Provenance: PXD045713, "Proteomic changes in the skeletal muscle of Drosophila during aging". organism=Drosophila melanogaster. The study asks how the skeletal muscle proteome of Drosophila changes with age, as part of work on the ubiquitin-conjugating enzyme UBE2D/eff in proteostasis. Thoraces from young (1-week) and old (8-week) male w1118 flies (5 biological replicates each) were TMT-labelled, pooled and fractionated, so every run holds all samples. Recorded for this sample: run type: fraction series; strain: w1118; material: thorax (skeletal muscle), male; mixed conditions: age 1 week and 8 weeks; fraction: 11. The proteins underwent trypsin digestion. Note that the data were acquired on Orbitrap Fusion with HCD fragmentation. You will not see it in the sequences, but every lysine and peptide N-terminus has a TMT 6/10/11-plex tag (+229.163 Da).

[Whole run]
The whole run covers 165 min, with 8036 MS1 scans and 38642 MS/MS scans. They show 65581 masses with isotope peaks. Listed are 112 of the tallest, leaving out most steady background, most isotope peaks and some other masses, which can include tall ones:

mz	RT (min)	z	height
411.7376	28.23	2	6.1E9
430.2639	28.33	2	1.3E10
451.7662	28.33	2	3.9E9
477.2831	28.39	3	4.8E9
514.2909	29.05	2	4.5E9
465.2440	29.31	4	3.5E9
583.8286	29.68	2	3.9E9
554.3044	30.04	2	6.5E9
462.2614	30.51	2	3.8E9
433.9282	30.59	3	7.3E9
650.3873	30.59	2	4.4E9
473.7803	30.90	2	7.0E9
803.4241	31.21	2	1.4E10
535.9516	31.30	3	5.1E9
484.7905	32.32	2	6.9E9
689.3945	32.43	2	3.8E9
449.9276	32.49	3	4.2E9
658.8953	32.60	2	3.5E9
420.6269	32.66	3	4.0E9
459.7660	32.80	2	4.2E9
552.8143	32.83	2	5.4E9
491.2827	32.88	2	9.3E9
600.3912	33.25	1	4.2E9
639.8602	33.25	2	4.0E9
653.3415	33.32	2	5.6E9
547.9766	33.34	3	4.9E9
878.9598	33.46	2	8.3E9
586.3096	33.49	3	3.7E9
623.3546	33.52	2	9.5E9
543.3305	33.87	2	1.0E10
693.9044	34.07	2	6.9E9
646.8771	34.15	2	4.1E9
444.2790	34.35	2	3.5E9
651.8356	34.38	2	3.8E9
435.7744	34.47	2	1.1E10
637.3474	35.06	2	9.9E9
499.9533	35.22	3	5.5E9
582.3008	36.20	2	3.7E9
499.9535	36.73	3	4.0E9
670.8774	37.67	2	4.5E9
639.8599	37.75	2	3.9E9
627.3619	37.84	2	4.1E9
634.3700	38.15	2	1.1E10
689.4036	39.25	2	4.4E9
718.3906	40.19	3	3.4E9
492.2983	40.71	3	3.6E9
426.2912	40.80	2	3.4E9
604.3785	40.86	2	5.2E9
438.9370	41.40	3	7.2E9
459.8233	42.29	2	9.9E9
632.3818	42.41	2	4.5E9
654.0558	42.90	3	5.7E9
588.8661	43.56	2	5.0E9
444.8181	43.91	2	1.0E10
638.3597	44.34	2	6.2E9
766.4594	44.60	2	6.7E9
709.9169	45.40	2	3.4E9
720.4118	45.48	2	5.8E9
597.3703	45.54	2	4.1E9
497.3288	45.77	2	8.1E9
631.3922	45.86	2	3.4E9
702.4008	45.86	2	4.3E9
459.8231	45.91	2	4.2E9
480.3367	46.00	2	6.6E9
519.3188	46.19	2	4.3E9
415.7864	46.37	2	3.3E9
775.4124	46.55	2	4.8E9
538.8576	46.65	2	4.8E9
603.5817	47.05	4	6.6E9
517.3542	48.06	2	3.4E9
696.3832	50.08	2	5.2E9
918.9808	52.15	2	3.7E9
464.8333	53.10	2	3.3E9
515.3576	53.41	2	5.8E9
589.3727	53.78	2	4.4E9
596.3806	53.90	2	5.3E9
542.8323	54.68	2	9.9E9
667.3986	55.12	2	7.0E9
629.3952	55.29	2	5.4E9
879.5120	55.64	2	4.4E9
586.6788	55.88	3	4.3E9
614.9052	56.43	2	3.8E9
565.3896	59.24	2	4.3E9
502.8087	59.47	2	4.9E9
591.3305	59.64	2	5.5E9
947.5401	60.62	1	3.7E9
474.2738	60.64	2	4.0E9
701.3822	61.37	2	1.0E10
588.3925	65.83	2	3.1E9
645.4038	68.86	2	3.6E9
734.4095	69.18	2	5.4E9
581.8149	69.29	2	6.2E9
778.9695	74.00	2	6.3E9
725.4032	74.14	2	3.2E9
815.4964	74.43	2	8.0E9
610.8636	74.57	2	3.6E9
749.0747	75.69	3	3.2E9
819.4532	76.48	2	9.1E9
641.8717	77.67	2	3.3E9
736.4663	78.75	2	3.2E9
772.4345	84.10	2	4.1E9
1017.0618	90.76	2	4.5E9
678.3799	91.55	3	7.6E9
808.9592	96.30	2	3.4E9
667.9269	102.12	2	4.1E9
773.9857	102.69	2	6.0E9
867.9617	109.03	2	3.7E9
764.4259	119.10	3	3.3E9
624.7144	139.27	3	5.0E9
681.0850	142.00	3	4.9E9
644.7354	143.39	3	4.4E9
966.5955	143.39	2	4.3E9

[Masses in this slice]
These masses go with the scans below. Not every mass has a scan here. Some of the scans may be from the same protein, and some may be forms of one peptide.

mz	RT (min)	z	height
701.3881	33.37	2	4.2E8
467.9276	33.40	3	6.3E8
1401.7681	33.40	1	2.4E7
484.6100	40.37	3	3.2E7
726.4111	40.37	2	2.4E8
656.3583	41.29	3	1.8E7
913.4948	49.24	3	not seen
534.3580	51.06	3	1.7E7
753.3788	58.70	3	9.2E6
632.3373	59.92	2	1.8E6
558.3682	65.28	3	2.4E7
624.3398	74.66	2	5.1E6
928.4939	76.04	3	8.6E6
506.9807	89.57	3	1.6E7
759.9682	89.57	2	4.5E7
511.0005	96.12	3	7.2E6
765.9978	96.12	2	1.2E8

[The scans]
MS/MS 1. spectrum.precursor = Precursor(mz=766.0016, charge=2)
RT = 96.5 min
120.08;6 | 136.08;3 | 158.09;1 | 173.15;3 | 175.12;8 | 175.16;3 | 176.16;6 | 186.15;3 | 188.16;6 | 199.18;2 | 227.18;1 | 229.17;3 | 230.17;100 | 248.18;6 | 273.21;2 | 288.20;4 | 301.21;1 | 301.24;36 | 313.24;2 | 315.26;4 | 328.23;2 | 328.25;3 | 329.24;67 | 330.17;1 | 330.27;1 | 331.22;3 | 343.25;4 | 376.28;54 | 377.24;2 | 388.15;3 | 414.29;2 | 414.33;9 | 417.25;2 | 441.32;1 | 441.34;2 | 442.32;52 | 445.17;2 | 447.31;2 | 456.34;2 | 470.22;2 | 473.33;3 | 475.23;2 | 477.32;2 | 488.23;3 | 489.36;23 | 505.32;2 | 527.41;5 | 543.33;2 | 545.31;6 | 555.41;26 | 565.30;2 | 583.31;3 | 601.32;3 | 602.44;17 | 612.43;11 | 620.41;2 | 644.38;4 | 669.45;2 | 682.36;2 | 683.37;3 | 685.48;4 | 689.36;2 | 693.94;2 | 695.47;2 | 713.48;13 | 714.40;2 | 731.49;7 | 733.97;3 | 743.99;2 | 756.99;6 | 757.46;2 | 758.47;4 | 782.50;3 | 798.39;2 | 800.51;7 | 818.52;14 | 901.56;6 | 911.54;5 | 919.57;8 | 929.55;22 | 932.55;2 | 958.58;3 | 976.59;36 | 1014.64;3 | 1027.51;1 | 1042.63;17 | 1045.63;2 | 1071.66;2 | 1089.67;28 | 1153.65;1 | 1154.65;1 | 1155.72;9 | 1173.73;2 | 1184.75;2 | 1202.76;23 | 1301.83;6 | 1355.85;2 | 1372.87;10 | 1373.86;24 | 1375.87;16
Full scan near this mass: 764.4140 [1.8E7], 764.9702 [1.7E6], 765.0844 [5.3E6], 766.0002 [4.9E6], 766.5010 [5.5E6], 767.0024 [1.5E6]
Labelled peaks:
376.28 → y1
489.36 → y2
602.44 → y3
731.49 → y4
818.52 → y5
919.57 → y6
976.59 → y7
1089.67 → y8
1202.76 → y9
329.24 → b1
442.32 → b2
555.41 → b3
612.43 → b4
713.48 → b5
800.51 → b6
929.55 → b7
1042.63 → b8
1155.72 → b9
901.56 → y6-H2O
958.58 → y7-H2O
1071.66 → y8-H2O
1184.75 → y9-H2O
695.47 → b5-H2O
782.50 → b6-H2O
911.54 → b7-H2O
301.24 → a1
414.33 → a2
527.41 → a3
685.48 → a5
1014.64 → a8
756.99 → prec-H2O++
199.18 → internal-IL-CO
227.18 → internal-IL
330.17 → internal-SEL
230.17 → tag ion
Rank 1: VILGTSELLK (confidence 0.90)
Protein: 4'-phosphopantetheine phosphatase (CG5828, Q8MRA2)

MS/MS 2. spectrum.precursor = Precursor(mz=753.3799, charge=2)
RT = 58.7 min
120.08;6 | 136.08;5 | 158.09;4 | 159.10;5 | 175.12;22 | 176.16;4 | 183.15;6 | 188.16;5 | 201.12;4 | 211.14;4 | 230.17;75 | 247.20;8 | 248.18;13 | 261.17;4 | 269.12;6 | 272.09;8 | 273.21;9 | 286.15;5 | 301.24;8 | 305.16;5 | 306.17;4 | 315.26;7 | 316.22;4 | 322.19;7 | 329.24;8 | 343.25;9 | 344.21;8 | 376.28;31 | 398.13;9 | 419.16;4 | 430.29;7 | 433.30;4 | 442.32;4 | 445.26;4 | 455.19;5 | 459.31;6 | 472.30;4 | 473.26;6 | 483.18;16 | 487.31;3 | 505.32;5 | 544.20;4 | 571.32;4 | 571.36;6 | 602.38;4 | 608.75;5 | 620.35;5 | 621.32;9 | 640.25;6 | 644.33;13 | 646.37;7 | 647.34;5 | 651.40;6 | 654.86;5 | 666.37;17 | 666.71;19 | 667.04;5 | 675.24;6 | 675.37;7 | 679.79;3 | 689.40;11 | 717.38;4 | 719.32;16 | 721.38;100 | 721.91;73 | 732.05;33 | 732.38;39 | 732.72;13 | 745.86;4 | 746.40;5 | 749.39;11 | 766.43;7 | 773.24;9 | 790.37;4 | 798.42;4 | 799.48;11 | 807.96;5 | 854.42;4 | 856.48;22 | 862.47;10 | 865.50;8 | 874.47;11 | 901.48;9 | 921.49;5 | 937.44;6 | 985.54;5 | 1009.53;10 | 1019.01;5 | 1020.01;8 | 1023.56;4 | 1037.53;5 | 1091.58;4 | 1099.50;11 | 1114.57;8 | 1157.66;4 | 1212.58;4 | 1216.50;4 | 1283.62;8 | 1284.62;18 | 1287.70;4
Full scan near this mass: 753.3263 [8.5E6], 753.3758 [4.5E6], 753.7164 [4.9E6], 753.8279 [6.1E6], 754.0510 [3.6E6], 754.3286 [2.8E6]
Labelled peaks:
175.12 → y1
322.19 → y2
343.25 → b1
430.29 → b2
675.37 → b4
746.40 → b5
874.47 → b6
1037.53 → b7
158.09 → y1-NH3
305.16 → y2-NH3
1099.50 → y9-CH4SO
315.26 → a1
1009.53 → a7
721.38 → prec-CH4SO++
120.08 → immonium F
136.08 → immonium Y
230.17 → tag ion
Rank 1: LSMNAQYM[Oxidation]FR (confidence 0.80)
Protein: Titin (sls, Q9I7U4), if the peptide is right

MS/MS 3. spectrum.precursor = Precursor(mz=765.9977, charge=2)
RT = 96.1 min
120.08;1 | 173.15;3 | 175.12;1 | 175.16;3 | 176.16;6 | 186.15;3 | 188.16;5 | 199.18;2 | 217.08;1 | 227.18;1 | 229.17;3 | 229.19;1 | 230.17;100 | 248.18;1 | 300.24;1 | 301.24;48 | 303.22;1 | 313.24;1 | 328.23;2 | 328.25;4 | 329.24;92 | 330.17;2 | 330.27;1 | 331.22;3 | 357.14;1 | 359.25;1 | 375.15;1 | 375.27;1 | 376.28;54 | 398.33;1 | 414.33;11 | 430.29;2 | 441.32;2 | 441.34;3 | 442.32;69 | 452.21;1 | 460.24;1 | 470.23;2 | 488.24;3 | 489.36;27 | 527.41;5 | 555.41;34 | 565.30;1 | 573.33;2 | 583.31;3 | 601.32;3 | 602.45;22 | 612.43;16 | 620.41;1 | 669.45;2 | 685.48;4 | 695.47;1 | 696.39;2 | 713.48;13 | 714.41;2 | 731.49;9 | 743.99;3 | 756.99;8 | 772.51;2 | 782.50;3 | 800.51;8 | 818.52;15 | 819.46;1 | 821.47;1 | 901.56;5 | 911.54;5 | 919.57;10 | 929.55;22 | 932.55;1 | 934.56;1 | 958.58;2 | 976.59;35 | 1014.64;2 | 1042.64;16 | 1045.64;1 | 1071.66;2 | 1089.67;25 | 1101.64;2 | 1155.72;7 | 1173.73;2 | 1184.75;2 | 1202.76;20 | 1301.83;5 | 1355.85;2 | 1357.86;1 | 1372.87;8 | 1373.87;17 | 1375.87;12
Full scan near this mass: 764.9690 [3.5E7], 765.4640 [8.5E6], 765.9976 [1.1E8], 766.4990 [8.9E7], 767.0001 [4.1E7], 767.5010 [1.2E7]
The same precursor as scan 1 and at about the same time. The peaks in common include that scan's y2, y3, y4, y5, y6, y7, y8 and y9.
Labelled peaks:
376.28 → y1
489.36 → y2
602.45 → y3
731.49 → y4
818.52 → y5
919.57 → y6
976.59 → y7
1089.67 → y8
1202.76 → y9
329.24 → b1
442.32 → b2
555.41 → b3
612.43 → b4
713.48 → b5
800.51 → b6
929.55 → b7
1042.64 → b8
1155.72 → b9
359.25 → y1-NH3
901.56 → y6-H2O
958.58 → y7-H2O
1071.66 → y8-H2O
1184.75 → y9-H2O
695.47 → b5-H2O
782.50 → b6-H2O
911.54 → b7-H2O
301.24 → a1
414.33 → a2
527.41 → a3
685.48 → a5
772.51 → a6
1014.64 → a8
756.99 → prec-H2O++
199.18 → internal-IL-CO
217.08 → internal-SE
227.18 → internal-IL
330.17 → internal-SEL
375.15 → internal-GTSE
230.17 → tag ion
Rank 1: VILGTSELLK (confidence 0.99)
Protein: 4'-phosphopantetheine phosphatase (CG5828, Q8MRA2)

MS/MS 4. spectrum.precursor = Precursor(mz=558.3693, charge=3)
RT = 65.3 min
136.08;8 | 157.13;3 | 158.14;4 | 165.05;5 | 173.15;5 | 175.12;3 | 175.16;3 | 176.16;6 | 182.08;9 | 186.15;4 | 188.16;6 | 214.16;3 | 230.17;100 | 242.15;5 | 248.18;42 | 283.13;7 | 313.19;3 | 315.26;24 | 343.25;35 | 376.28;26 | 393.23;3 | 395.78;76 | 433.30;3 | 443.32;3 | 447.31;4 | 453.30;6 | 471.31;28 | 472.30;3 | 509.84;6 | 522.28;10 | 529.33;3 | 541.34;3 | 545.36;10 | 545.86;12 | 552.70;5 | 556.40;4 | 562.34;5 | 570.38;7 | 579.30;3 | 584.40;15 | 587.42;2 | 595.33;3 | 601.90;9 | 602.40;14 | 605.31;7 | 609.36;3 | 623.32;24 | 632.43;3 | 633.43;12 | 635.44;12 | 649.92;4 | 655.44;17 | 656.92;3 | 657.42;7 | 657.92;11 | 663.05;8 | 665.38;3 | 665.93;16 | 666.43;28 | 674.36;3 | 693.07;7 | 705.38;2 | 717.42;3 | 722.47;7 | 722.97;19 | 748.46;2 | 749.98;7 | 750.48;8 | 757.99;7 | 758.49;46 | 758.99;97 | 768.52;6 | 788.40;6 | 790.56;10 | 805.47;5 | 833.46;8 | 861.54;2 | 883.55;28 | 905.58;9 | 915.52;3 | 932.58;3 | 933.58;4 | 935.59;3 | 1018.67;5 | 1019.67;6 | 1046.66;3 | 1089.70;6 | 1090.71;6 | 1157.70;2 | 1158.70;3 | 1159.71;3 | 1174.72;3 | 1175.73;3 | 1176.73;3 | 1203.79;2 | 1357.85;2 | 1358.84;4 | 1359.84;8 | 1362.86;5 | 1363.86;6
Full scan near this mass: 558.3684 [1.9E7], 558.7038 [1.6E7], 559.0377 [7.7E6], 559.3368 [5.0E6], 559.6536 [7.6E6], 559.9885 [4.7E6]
Labelled peaks:
376.28 → y1
790.56 → y3
395.78 → y3++
905.58 → y4
453.30 → y4++
1018.67 → y5
509.84 → y5++
1089.70 → y6
545.36 → y6++
601.90 → y7++
665.93 → y8++
343.25 → b1
471.31 → b2
584.40 → b3
655.44 → b4
768.52 → b5
883.55 → b6
656.92 → y8-H2O++
657.42 → y8-NH3++
315.26 → a1
443.32 → a2
556.40 → a3
313.19 → internal-QLA
230.17 → tag ion
545.86 → y6++ 13C
657.92 → y8-NH3++ 13C
1019.67 → y5 13C
1090.71 → y6 13C
Rank 1: IQLAIDGKK (confidence 0.99)
Protein: Titin (sls, Q9I7U4)

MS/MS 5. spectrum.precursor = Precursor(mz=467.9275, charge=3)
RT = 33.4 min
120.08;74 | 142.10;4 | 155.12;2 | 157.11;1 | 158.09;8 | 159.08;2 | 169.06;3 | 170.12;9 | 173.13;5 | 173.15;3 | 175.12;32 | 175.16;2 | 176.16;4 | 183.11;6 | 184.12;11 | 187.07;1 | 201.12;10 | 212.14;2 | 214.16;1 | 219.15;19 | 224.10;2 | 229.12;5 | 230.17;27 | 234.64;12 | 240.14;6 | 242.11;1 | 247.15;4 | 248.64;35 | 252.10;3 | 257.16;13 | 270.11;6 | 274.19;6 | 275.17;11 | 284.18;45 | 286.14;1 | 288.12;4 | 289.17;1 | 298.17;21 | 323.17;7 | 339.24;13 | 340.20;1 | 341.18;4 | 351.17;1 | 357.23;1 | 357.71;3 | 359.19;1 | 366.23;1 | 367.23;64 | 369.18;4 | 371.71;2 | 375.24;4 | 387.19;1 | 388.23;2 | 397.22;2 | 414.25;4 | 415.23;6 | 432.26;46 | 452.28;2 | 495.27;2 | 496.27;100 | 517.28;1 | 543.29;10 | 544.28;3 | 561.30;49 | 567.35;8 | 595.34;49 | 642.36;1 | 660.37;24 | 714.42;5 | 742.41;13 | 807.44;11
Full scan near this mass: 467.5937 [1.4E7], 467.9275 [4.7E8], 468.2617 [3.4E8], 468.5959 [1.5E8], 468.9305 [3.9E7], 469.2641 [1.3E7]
Labelled peaks:
175.12 → y1
274.19 → y2
375.24 → y3
432.26 → y4
561.30 → y5
660.37 → y6
807.44 → y7
367.23 → b1
184.12 → b1++
496.27 → b2
248.64 → b2++
595.34 → b3
298.17 → b3++
742.41 → b4
371.71 → b4++
157.11 → y1-H2O
158.09 → y1-NH3
257.16 → y2-NH3
357.23 → y3-H2O
414.25 → y4-H2O
415.23 → y4-NH3
543.29 → y5-H2O
544.28 → y5-NH3
642.36 → y6-H2O
289.17 → b3-H2O++
339.24 → a1
567.35 → a3
714.42 → a4
159.08 → internal-GT
169.06 → internal-EG-H2O
173.13 → internal-TV-CO
183.11 → internal-TV-H2O
187.07 → internal-EG
201.12 → internal-TV
219.15 → internal-VF-CO
229.12 → internal-EV
247.15 → internal-VF
270.11 → internal-EGT-H2O
286.14 → internal-VEG
288.12 → internal-EGT
387.19 → internal-VEGT
120.08 → immonium F
230.17 → tag ion
Rank 1: HEVFVEGTVR (confidence 0.99)
Protein: Titin (sls, Q9I7U4)

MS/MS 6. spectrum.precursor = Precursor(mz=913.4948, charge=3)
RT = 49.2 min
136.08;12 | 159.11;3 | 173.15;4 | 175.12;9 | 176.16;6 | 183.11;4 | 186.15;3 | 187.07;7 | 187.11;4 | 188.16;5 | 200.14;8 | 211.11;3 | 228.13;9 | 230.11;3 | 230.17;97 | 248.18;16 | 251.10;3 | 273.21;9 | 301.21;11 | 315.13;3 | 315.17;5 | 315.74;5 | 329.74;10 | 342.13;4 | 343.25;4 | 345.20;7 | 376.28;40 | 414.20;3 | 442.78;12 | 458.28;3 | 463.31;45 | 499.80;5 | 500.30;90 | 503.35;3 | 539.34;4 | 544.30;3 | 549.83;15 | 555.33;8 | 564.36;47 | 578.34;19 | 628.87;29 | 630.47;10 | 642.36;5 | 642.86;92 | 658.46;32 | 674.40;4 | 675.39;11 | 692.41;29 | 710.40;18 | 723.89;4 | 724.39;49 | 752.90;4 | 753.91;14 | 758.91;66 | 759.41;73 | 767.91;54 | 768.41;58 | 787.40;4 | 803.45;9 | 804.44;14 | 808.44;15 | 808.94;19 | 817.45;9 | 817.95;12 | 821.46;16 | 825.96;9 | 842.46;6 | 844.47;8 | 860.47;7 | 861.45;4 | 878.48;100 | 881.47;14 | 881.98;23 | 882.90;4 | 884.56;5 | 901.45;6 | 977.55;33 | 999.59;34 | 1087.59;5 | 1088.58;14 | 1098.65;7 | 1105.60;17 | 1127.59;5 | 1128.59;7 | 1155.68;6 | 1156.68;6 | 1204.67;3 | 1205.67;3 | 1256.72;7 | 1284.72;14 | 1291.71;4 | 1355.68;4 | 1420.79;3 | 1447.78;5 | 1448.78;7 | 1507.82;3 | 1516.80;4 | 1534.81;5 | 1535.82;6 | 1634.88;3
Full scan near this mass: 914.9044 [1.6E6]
Labelled peaks:
376.28 → y1
463.31 → y2
564.36 → y3
692.41 → y4
821.46 → y5
878.48 → y6
977.55 → y7
1105.60 → y8
1204.67 → y9
1291.71 → y10
301.21 → b1
658.46 → b2
329.74 → b2++
884.56 → b4
442.78 → b4++
999.59 → b5
500.30 → b5++
1098.65 → b6
549.83 → b6++
1155.68 → b7
578.34 → b7++
1284.72 → b8
642.86 → b8++
1447.78 → b9
724.39 → b9++
1534.81 → b10
767.91 → b10++
817.45 → b11++
881.47 → b12++
674.40 → y4-H2O
675.39 → y4-NH3
803.45 → y5-H2O
804.44 → y5-NH3
860.47 → y6-H2O
861.45 → y6-NH3
1087.59 → y8-H2O
1088.58 → y8-NH3
544.30 → y8-H2O++
1516.80 → b10-H2O
758.91 → b10-H2O++
808.44 → b11-H2O++
273.21 → a1
630.47 → a2
1256.72 → a8
159.11 → internal-SV-CO
187.07 → internal-GE
187.11 → internal-SV
200.14 → internal-VQ-CO
228.13 → internal-VQ
230.11 → internal-QT
251.10 → internal-YS
315.13 → internal-GEQ
315.17 → internal-SVQ
342.13 → internal-PED
414.20 → internal-QVGE
136.08 → immonium Y
230.17 → tag ion
759.41 → b10-H2O++ 13C
768.41 → b10++ 13C
808.94 → b11-H2O++ 13C
817.95 → b11++ 13C
881.98 → b12++ 13C
1156.68 → b7 13C
1205.67 → y9 13C
1448.78 → b9 13C
1535.82 → b10 13C
Rank 1: AKPEDVGEYSVQVGEQTSK (confidence 0.99)
Protein: Titin (sls, Q9I7U4)

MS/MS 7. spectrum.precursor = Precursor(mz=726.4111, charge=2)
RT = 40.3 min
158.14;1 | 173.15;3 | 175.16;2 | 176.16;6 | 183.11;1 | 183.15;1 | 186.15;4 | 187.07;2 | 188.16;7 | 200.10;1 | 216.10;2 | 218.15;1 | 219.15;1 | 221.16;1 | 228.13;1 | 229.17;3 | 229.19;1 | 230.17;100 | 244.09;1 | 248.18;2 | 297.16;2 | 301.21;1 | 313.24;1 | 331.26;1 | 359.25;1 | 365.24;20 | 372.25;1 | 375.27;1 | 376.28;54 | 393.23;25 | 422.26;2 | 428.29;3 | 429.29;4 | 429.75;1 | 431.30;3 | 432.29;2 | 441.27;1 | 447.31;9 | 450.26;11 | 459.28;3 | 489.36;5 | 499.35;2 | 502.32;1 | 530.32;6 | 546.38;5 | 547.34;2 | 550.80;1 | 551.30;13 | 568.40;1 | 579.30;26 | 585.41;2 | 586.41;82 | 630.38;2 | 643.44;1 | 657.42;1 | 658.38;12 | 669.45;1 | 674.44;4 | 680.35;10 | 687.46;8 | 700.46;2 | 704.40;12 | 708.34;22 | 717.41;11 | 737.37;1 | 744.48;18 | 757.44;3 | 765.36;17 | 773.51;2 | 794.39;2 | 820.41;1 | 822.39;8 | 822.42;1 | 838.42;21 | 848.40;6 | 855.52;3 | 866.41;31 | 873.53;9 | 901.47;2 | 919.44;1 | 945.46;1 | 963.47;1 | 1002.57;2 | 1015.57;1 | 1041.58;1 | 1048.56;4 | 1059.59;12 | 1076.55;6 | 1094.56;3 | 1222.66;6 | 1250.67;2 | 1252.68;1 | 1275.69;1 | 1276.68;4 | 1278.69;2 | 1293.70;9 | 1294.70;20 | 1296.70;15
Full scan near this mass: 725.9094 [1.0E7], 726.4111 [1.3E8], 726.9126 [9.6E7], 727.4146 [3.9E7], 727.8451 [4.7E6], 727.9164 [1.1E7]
Labelled peaks:
376.28 → y1
489.36 → y2
586.41 → y3
687.46 → y4
744.48 → y5
873.53 → y6
1002.57 → y7
1059.59 → y8
393.23 → b1
450.26 → b2
579.30 → b3
708.34 → b4
765.36 → b5
866.41 → b6
963.47 → b7
1076.55 → b8
359.25 → y1-NH3
568.40 → y3-H2O
669.45 → y4-H2O
855.52 → y6-H2O
1041.58 → y8-H2O
848.40 → b6-H2O
945.46 → b7-H2O
365.24 → a1
422.26 → a2
551.30 → a3
680.35 → a4
737.37 → a5
838.42 → a6
1048.56 → a8
717.41 → prec-H2O++
187.07 → internal-GE
230.17 → tag ion
Rank 1: YGEEGTPLK (confidence 0.99)
Protein: AT24407p (Dmel\CG31974, Q9VPK3)

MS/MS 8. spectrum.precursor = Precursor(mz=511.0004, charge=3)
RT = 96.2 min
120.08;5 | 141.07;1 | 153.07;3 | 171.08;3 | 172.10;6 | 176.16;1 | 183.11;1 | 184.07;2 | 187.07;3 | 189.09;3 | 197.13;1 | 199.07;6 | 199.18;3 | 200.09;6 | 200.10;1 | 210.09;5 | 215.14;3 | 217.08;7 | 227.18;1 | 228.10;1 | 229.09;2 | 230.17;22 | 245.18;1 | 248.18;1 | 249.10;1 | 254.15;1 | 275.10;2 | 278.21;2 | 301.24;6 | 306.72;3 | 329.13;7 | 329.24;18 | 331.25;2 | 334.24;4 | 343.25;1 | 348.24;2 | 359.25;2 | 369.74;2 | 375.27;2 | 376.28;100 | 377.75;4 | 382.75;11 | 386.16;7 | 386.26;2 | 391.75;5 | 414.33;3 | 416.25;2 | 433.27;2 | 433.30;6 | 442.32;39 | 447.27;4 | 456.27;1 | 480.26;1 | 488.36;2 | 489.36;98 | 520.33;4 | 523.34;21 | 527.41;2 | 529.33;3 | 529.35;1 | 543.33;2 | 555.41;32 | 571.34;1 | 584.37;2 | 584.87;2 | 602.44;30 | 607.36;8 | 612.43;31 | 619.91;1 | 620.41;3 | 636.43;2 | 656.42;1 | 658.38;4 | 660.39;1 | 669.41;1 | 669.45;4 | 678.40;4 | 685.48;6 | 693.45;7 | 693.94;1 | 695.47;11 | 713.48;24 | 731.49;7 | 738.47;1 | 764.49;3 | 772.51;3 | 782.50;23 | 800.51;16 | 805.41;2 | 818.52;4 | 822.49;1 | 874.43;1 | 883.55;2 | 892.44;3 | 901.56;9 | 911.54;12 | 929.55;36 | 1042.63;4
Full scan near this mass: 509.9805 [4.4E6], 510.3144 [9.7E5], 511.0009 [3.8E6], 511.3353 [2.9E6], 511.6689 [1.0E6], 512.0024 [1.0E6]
The same neutral mass as scan 3, in a different charge state and at about the same time. Recurring here: that scan's b6, b7, b8, y1, y2, y3, y4 and y5.
Labelled peaks:
376.28 → y1
489.36 → y2
245.18 → y2++
602.44 → y3
731.49 → y4
818.52 → y5
329.24 → b1
442.32 → b2
555.41 → b3
612.43 → b4
713.48 → b5
800.51 → b6
929.55 → b7
1042.63 → b8
359.25 → y1-NH3
901.56 → y6-H2O
695.47 → b5-H2O
782.50 → b6-H2O
911.54 → b7-H2O
301.24 → a1
414.33 → a2
527.41 → a3
685.48 → a5
772.51 → a6
171.08 → internal-TS-H2O
189.09 → internal-TS
199.07 → internal-SE-H2O
199.18 → internal-IL-CO
217.08 → internal-SE
227.18 → internal-IL
230.17 → tag ion
Rank 1: VILGTSELLK (confidence 0.99)
Protein: 4'-phosphopantetheine phosphatase (CG5828, Q8MRA2)

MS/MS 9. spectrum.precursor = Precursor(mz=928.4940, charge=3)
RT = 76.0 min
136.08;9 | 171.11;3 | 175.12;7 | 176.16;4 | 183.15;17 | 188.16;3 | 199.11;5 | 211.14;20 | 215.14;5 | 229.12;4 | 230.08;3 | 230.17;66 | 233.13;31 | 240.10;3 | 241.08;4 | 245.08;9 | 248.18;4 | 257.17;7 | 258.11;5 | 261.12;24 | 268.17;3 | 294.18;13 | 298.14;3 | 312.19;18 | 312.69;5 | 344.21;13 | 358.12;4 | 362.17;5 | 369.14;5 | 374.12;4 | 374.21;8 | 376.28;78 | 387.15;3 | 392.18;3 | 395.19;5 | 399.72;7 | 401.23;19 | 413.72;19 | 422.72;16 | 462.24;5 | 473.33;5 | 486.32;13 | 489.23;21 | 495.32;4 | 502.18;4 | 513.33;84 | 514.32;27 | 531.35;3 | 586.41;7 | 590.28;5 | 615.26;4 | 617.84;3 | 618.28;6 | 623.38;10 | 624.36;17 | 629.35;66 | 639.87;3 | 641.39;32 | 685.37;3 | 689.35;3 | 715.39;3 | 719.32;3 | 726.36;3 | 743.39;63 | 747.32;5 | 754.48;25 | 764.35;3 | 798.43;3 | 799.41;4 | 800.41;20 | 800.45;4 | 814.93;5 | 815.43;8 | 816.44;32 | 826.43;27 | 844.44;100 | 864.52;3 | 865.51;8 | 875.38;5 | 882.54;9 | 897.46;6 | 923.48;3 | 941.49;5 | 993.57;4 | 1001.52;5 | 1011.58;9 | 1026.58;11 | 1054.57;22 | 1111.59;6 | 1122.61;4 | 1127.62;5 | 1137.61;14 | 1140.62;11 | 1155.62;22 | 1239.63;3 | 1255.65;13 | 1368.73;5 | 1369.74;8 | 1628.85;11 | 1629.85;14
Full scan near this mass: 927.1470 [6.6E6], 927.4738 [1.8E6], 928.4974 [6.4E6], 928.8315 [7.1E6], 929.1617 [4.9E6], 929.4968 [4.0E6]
Labelled peaks:
376.28 → y1
513.33 → y2
257.17 → y2++
641.39 → y3
754.48 → y4
882.54 → y5
1011.58 → y6
1140.62 → y7
1255.65 → y8
1368.73 → y9
1628.85 → y11
814.93 → y11++
344.21 → b1
401.23 → b2
514.32 → b3
629.35 → b4
743.39 → b5
844.44 → b6
941.49 → b7
1054.57 → b8
1155.62 → b9
495.32 → y2-H2O
623.38 → y3-H2O
624.36 → y3-NH3
312.69 → y3-NH3++
865.51 → y5-NH3
993.57 → y6-H2O
1122.61 → y7-H2O
726.36 → b5-NH3
826.43 → b6-H2O
923.48 → b7-H2O
1137.61 → b9-H2O
486.32 → a3
715.39 → a5
816.44 → a6
1026.58 → a8
1127.62 → a9
171.11 → internal-GI
183.15 → internal-PL-CO
199.11 → internal-TP
211.14 → internal-PL
215.14 → internal-LT
229.12 → internal-ID
230.08 → internal-DN
233.13 → internal-PY-CO
240.10 → internal-EQ-H2O
245.08 → internal-DE
258.11 → internal-EQ
261.12 → internal-PY
294.18 → internal-TPL-H2O
312.19 → internal-TPL
362.17 → internal-TPY
369.14 → internal-EEQ-H2O
374.12 → internal-DEE
374.21 → internal-PYL
387.15 → internal-EEQ
392.18 → internal-YLD
489.23 → internal-PYLD
502.18 → internal-DEEQ
618.28 → internal-PYLDE
747.32 → internal-PYLDEE
136.08 → immonium Y
230.17 → tag ion
815.43 → y11++ 13C
1369.74 → y9 13C
1629.85 → y11 13C
Rank 1: NGIDNTPLTPYLDEEQLQHK (confidence 0.99)
Protein: LD23561p (Dmel\CG5854, Q9VCF8)

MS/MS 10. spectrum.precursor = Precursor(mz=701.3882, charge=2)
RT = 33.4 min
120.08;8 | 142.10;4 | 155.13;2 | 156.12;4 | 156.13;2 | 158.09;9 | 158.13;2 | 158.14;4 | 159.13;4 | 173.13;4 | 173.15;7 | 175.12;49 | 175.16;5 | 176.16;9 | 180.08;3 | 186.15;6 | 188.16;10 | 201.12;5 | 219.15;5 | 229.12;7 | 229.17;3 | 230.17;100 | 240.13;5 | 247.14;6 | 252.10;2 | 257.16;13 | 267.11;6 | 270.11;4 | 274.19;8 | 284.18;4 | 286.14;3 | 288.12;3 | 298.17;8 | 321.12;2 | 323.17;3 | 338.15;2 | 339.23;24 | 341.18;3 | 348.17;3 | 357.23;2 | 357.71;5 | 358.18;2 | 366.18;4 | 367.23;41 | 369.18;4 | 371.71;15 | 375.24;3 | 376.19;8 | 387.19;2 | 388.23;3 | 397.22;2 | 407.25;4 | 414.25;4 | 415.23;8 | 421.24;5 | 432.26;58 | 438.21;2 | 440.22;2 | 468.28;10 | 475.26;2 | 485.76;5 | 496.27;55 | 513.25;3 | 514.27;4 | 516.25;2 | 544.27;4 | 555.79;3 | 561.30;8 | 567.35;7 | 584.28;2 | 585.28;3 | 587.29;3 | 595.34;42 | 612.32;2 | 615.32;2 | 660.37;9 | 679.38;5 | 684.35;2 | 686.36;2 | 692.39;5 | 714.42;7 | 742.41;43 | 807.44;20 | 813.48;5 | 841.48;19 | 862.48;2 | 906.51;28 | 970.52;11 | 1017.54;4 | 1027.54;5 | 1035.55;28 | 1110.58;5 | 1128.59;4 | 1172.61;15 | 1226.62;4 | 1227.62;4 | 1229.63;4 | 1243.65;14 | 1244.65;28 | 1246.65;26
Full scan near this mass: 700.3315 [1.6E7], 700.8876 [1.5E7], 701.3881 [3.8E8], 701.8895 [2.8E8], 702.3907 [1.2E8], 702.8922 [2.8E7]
The same neutral mass as scan 5, in a different charge state and at about the same time. Recurring here: that scan's b4, y1, y2, y3, y4, y5, y6 and y7.
Labelled peaks:
175.12 → y1
274.19 → y2
375.24 → y3
432.26 → y4
561.30 → y5
660.37 → y6
807.44 → y7
906.51 → y8
1035.55 → y9
367.23 → b1
496.27 → b2
595.34 → b3
742.41 → b4
841.48 → b5
421.24 → b5++
970.52 → b6
485.76 → b6++
1027.54 → b7
514.27 → b7++
1128.59 → b8
158.09 → y1-NH3
257.16 → y2-NH3
357.23 → y3-H2O
414.25 → y4-H2O
415.23 → y4-NH3
544.27 → y5-NH3
1017.54 → y9-H2O
1110.58 → b8-H2O
555.79 → b8-H2O++
339.23 → a1
468.28 → a2
567.35 → a3
714.42 → a4
813.48 → a5
692.39 → prec-H2O++
173.13 → internal-TV-CO
201.12 → internal-TV
219.15 → internal-VF-CO
229.12 → internal-EV
247.14 → internal-VF
270.11 → internal-EGT-H2O
286.14 → internal-VEG
288.12 → internal-EGT
358.18 → internal-EVF-H2O
376.19 → internal-EVF
387.19 → internal-VEGT
475.26 → internal-EVFV
120.08 → immonium F
230.17 → tag ion
Rank 1: HEVFVEGTVR (confidence 0.99)
Protein: Titin (sls, Q9I7U4)

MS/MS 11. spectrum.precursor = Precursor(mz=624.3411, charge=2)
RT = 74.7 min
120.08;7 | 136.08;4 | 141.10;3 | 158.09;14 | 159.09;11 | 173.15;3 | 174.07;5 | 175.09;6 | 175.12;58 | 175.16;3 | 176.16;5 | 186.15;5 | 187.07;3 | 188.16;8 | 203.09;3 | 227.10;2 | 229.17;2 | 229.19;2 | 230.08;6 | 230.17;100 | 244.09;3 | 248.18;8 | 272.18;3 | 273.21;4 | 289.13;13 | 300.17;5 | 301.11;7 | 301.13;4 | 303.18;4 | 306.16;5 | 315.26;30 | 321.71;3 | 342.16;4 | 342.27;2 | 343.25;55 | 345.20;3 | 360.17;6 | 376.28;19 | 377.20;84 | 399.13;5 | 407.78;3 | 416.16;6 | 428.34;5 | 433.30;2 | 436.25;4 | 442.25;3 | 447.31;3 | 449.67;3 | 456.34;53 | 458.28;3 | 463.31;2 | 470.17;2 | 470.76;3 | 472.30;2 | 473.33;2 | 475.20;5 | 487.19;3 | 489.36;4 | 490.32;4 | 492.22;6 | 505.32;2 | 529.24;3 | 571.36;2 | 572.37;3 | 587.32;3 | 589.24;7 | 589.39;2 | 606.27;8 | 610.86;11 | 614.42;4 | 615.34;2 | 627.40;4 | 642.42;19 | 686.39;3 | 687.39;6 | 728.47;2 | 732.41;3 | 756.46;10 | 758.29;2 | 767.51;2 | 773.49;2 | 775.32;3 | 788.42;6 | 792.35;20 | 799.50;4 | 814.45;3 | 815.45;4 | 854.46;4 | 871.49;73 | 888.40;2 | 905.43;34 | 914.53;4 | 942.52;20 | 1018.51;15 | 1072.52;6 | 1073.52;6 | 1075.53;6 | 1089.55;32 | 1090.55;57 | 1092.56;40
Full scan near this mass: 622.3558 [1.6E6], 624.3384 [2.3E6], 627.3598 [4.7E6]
Labelled peaks:
175.12 → y1
306.16 → y2
377.20 → y3
492.22 → y4
606.27 → y5
792.35 → y6
905.43 → y7
343.25 → b1
456.34 → b2
642.42 → b3
756.46 → b4
871.49 → b5
942.52 → b6
158.09 → y1-NH3
289.13 → y2-NH3
360.17 → y3-NH3
475.20 → y4-NH3
589.24 → y5-NH3
775.32 → y6-NH3
888.40 → y7-NH3
854.46 → b5-NH3
315.26 → a1
428.34 → a2
614.42 → a3
728.47 → a4
914.53 → a6
615.34 → prec-H2O++
175.09 → internal-AM-CO
187.07 → internal-DA
203.09 → internal-AM
230.08 → internal-ND
272.18 → internal-LW-CO
300.17 → internal-LW
301.11 → internal-NDA
301.13 → internal-WN
416.16 → internal-WND
487.19 → internal-WNDA
529.24 → internal-LWND
159.09 → immonium W
230.17 → tag ion
Rank 1: LLWNDAMR (confidence 0.99)
Protein: LD23561p (Dmel\CG5854, Q9VCF8)

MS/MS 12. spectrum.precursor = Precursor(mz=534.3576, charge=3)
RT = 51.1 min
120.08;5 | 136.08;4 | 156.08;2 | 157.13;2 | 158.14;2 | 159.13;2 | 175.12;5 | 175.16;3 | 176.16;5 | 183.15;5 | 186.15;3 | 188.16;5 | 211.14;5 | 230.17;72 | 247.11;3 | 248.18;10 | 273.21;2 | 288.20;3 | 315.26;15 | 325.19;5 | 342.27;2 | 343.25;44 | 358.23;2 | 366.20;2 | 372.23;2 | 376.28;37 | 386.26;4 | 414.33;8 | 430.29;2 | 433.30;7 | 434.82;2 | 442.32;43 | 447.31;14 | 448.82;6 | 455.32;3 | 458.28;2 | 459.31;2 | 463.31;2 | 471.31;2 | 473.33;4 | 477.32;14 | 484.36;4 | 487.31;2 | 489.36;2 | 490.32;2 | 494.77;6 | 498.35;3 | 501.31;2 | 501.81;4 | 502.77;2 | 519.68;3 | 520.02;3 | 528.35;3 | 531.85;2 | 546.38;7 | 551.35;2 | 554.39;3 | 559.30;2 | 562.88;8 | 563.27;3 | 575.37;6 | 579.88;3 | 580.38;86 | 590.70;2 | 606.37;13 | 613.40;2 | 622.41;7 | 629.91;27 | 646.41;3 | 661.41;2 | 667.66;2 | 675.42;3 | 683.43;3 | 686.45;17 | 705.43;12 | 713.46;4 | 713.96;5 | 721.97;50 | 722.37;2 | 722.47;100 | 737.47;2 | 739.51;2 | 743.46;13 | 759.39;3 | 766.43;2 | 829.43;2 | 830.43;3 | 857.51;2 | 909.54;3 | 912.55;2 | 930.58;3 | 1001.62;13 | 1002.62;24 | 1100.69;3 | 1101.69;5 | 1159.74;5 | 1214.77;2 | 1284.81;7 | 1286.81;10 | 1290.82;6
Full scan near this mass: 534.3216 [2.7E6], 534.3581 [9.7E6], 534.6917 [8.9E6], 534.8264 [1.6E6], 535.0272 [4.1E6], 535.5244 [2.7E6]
Labelled peaks:
376.28 → y1
477.32 → y2
606.37 → y3
705.43 → y4
531.85 → y5++
1159.74 → y6
580.38 → y6++
629.91 → y7++
343.25 → b1
442.32 → b2
448.82 → b4++
498.35 → b5++
562.88 → b6++
613.40 → b7++
459.31 → y2-H2O
315.26 → a1
414.33 → a2
528.35 → prec-H2O+++
554.39 → internal-VPK
683.43 → internal-PKVE
230.17 → tag ion
Rank 1: LVPKVETK (confidence 0.99)
Protein: Titin (sls, Q9I7U4)

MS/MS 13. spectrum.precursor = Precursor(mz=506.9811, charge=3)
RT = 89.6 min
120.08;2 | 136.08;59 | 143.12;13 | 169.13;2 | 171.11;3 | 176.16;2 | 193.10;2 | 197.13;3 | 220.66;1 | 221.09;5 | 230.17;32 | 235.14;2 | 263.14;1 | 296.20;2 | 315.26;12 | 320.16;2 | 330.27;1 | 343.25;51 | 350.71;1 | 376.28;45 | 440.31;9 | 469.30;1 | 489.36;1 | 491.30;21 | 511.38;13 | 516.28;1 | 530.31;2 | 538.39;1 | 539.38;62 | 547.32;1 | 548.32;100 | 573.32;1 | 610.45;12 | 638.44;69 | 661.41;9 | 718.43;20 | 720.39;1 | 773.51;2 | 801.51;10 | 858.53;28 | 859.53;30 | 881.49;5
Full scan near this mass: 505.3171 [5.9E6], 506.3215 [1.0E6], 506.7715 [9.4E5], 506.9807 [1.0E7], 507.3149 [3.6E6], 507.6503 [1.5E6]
Labelled peaks:
376.28 → y1
491.30 → y2
548.32 → y3
661.41 → y4
718.43 → y5
881.49 → y6
343.25 → b1
440.31 → b2
539.38 → b3
638.44 → b4
801.51 → b5
858.53 → b6
530.31 → y3-H2O
350.71 → y5-H2O++
315.26 → a1
511.38 → a3
610.45 → a4
773.51 → a5
143.12 → internal-GI-CO
169.13 → internal-PV-CO
171.11 → internal-GI
193.10 → internal-YG-CO
197.13 → internal-PV
221.09 → internal-YG
235.14 → internal-VY-CO
263.14 → internal-VY
296.20 → internal-PVV
320.16 → internal-VYG
516.28 → internal-PVVYG
136.08 → immonium Y
230.17 → tag ion
859.53 → b6 13C
Rank 1: LPVVYGIGDK (confidence 0.99)
Protein: LD23561p (Dmel\CG5854, Q9VCF8)

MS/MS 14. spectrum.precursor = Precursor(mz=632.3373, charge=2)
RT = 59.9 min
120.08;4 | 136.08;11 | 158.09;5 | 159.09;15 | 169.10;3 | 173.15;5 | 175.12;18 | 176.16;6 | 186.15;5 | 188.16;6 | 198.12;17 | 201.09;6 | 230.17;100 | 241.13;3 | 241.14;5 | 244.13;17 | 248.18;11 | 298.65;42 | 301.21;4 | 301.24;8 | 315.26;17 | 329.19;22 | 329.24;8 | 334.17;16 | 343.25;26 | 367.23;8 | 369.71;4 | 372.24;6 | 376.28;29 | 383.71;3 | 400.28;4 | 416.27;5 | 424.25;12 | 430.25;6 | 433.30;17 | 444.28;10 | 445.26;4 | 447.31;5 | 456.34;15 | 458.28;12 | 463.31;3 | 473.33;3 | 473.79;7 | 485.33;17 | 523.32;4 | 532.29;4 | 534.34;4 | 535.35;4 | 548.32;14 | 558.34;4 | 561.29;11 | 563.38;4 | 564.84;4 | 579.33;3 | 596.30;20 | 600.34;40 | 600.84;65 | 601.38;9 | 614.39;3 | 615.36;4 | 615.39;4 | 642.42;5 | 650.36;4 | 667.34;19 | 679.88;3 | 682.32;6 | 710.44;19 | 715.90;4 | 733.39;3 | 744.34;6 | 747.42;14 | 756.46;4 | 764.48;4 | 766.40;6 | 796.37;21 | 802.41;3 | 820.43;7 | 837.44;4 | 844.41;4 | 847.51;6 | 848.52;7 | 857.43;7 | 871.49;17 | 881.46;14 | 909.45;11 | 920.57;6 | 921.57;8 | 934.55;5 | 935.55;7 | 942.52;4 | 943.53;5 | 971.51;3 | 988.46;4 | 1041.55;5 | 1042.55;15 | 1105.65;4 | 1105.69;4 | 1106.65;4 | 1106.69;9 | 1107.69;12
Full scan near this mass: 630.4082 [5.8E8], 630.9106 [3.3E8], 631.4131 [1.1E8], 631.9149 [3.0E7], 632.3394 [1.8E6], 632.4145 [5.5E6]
Relative to scan 11, this peptide measures about 15.99 Da heavier. The peaks in common include that scan's b1, b2, b3, b4, b5, b6 and y1.
Labelled peaks:
175.12 → y1
343.25 → b1
456.34 → b2
642.42 → b3
756.46 → b4
871.49 → b5
942.52 → b6
158.09 → y1-NH3
329.19 → y3-CH4SO
744.34 → y6-CH4SO
857.43 → y7-CH4SO
315.26 → a1
600.34 → prec-CH4SO++
159.09 → immonium W
230.17 → tag ion
Rank 1: LLWNDAM[Oxidation]R (confidence 0.90)
Protein: LD23561p (Dmel\CG5854, Q9VCF8)

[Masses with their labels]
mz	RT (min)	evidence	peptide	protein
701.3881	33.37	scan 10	HEVFVEGTVR	sls
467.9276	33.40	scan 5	HEVFVEGTVR	sls
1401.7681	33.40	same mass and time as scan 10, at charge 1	HEVFVEGTVR	sls
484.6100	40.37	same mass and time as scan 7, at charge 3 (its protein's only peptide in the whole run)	YGEEGTPLK	AT24407p (Q9VPK3) (rests on one peptide)
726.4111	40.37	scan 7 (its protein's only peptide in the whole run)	YGEEGTPLK	AT24407p (Q9VPK3) (rests on one peptide)
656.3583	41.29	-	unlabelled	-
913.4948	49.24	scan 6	AKPEDVGEYSVQVGEQTSK	sls
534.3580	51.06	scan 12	LVPKVETK	sls
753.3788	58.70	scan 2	LSMNAQYM[Oxidation]FR (uncertain)	sls, if the peptide is right
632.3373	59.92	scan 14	LLWNDAM[Oxidation]R	LD23561p (Q9VCF8)
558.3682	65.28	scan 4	IQLAIDGKK	sls
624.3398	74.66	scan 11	LLWNDAMR	LD23561p (Q9VCF8)
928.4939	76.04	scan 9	NGIDNTPLTPYLDEEQLQHK	LD23561p (Q9VCF8)
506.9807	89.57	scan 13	LPVVYGIGDK	LD23561p (Q9VCF8)
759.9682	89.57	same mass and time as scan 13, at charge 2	LPVVYGIGDK	LD23561p (Q9VCF8)
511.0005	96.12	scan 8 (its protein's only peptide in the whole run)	VILGTSELLK	4'-phosphopantetheine phosphatase (Q8MRA2) (rests on one peptide)
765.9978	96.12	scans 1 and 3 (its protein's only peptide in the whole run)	VILGTSELLK	4'-phosphopantetheine phosphatase (Q8MRA2) (rests on one peptide)

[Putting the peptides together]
- Scans 4, 5, 6, 10 and 12: 4 peptides of Titin (sls, Q9I7U4). These scans cover residues 17142-17150, 17158-17176, 17232-17241 and 17464-17471 of its 18141 residues. Scan 2 may belong here too.
- Scans 9, 11, 13 and 14: 3 peptides of LD23561p (Dmel\CG5854, Q9VCF8). These scans cover residues 180-189, 211-218 and 307-326 of its 371 residues.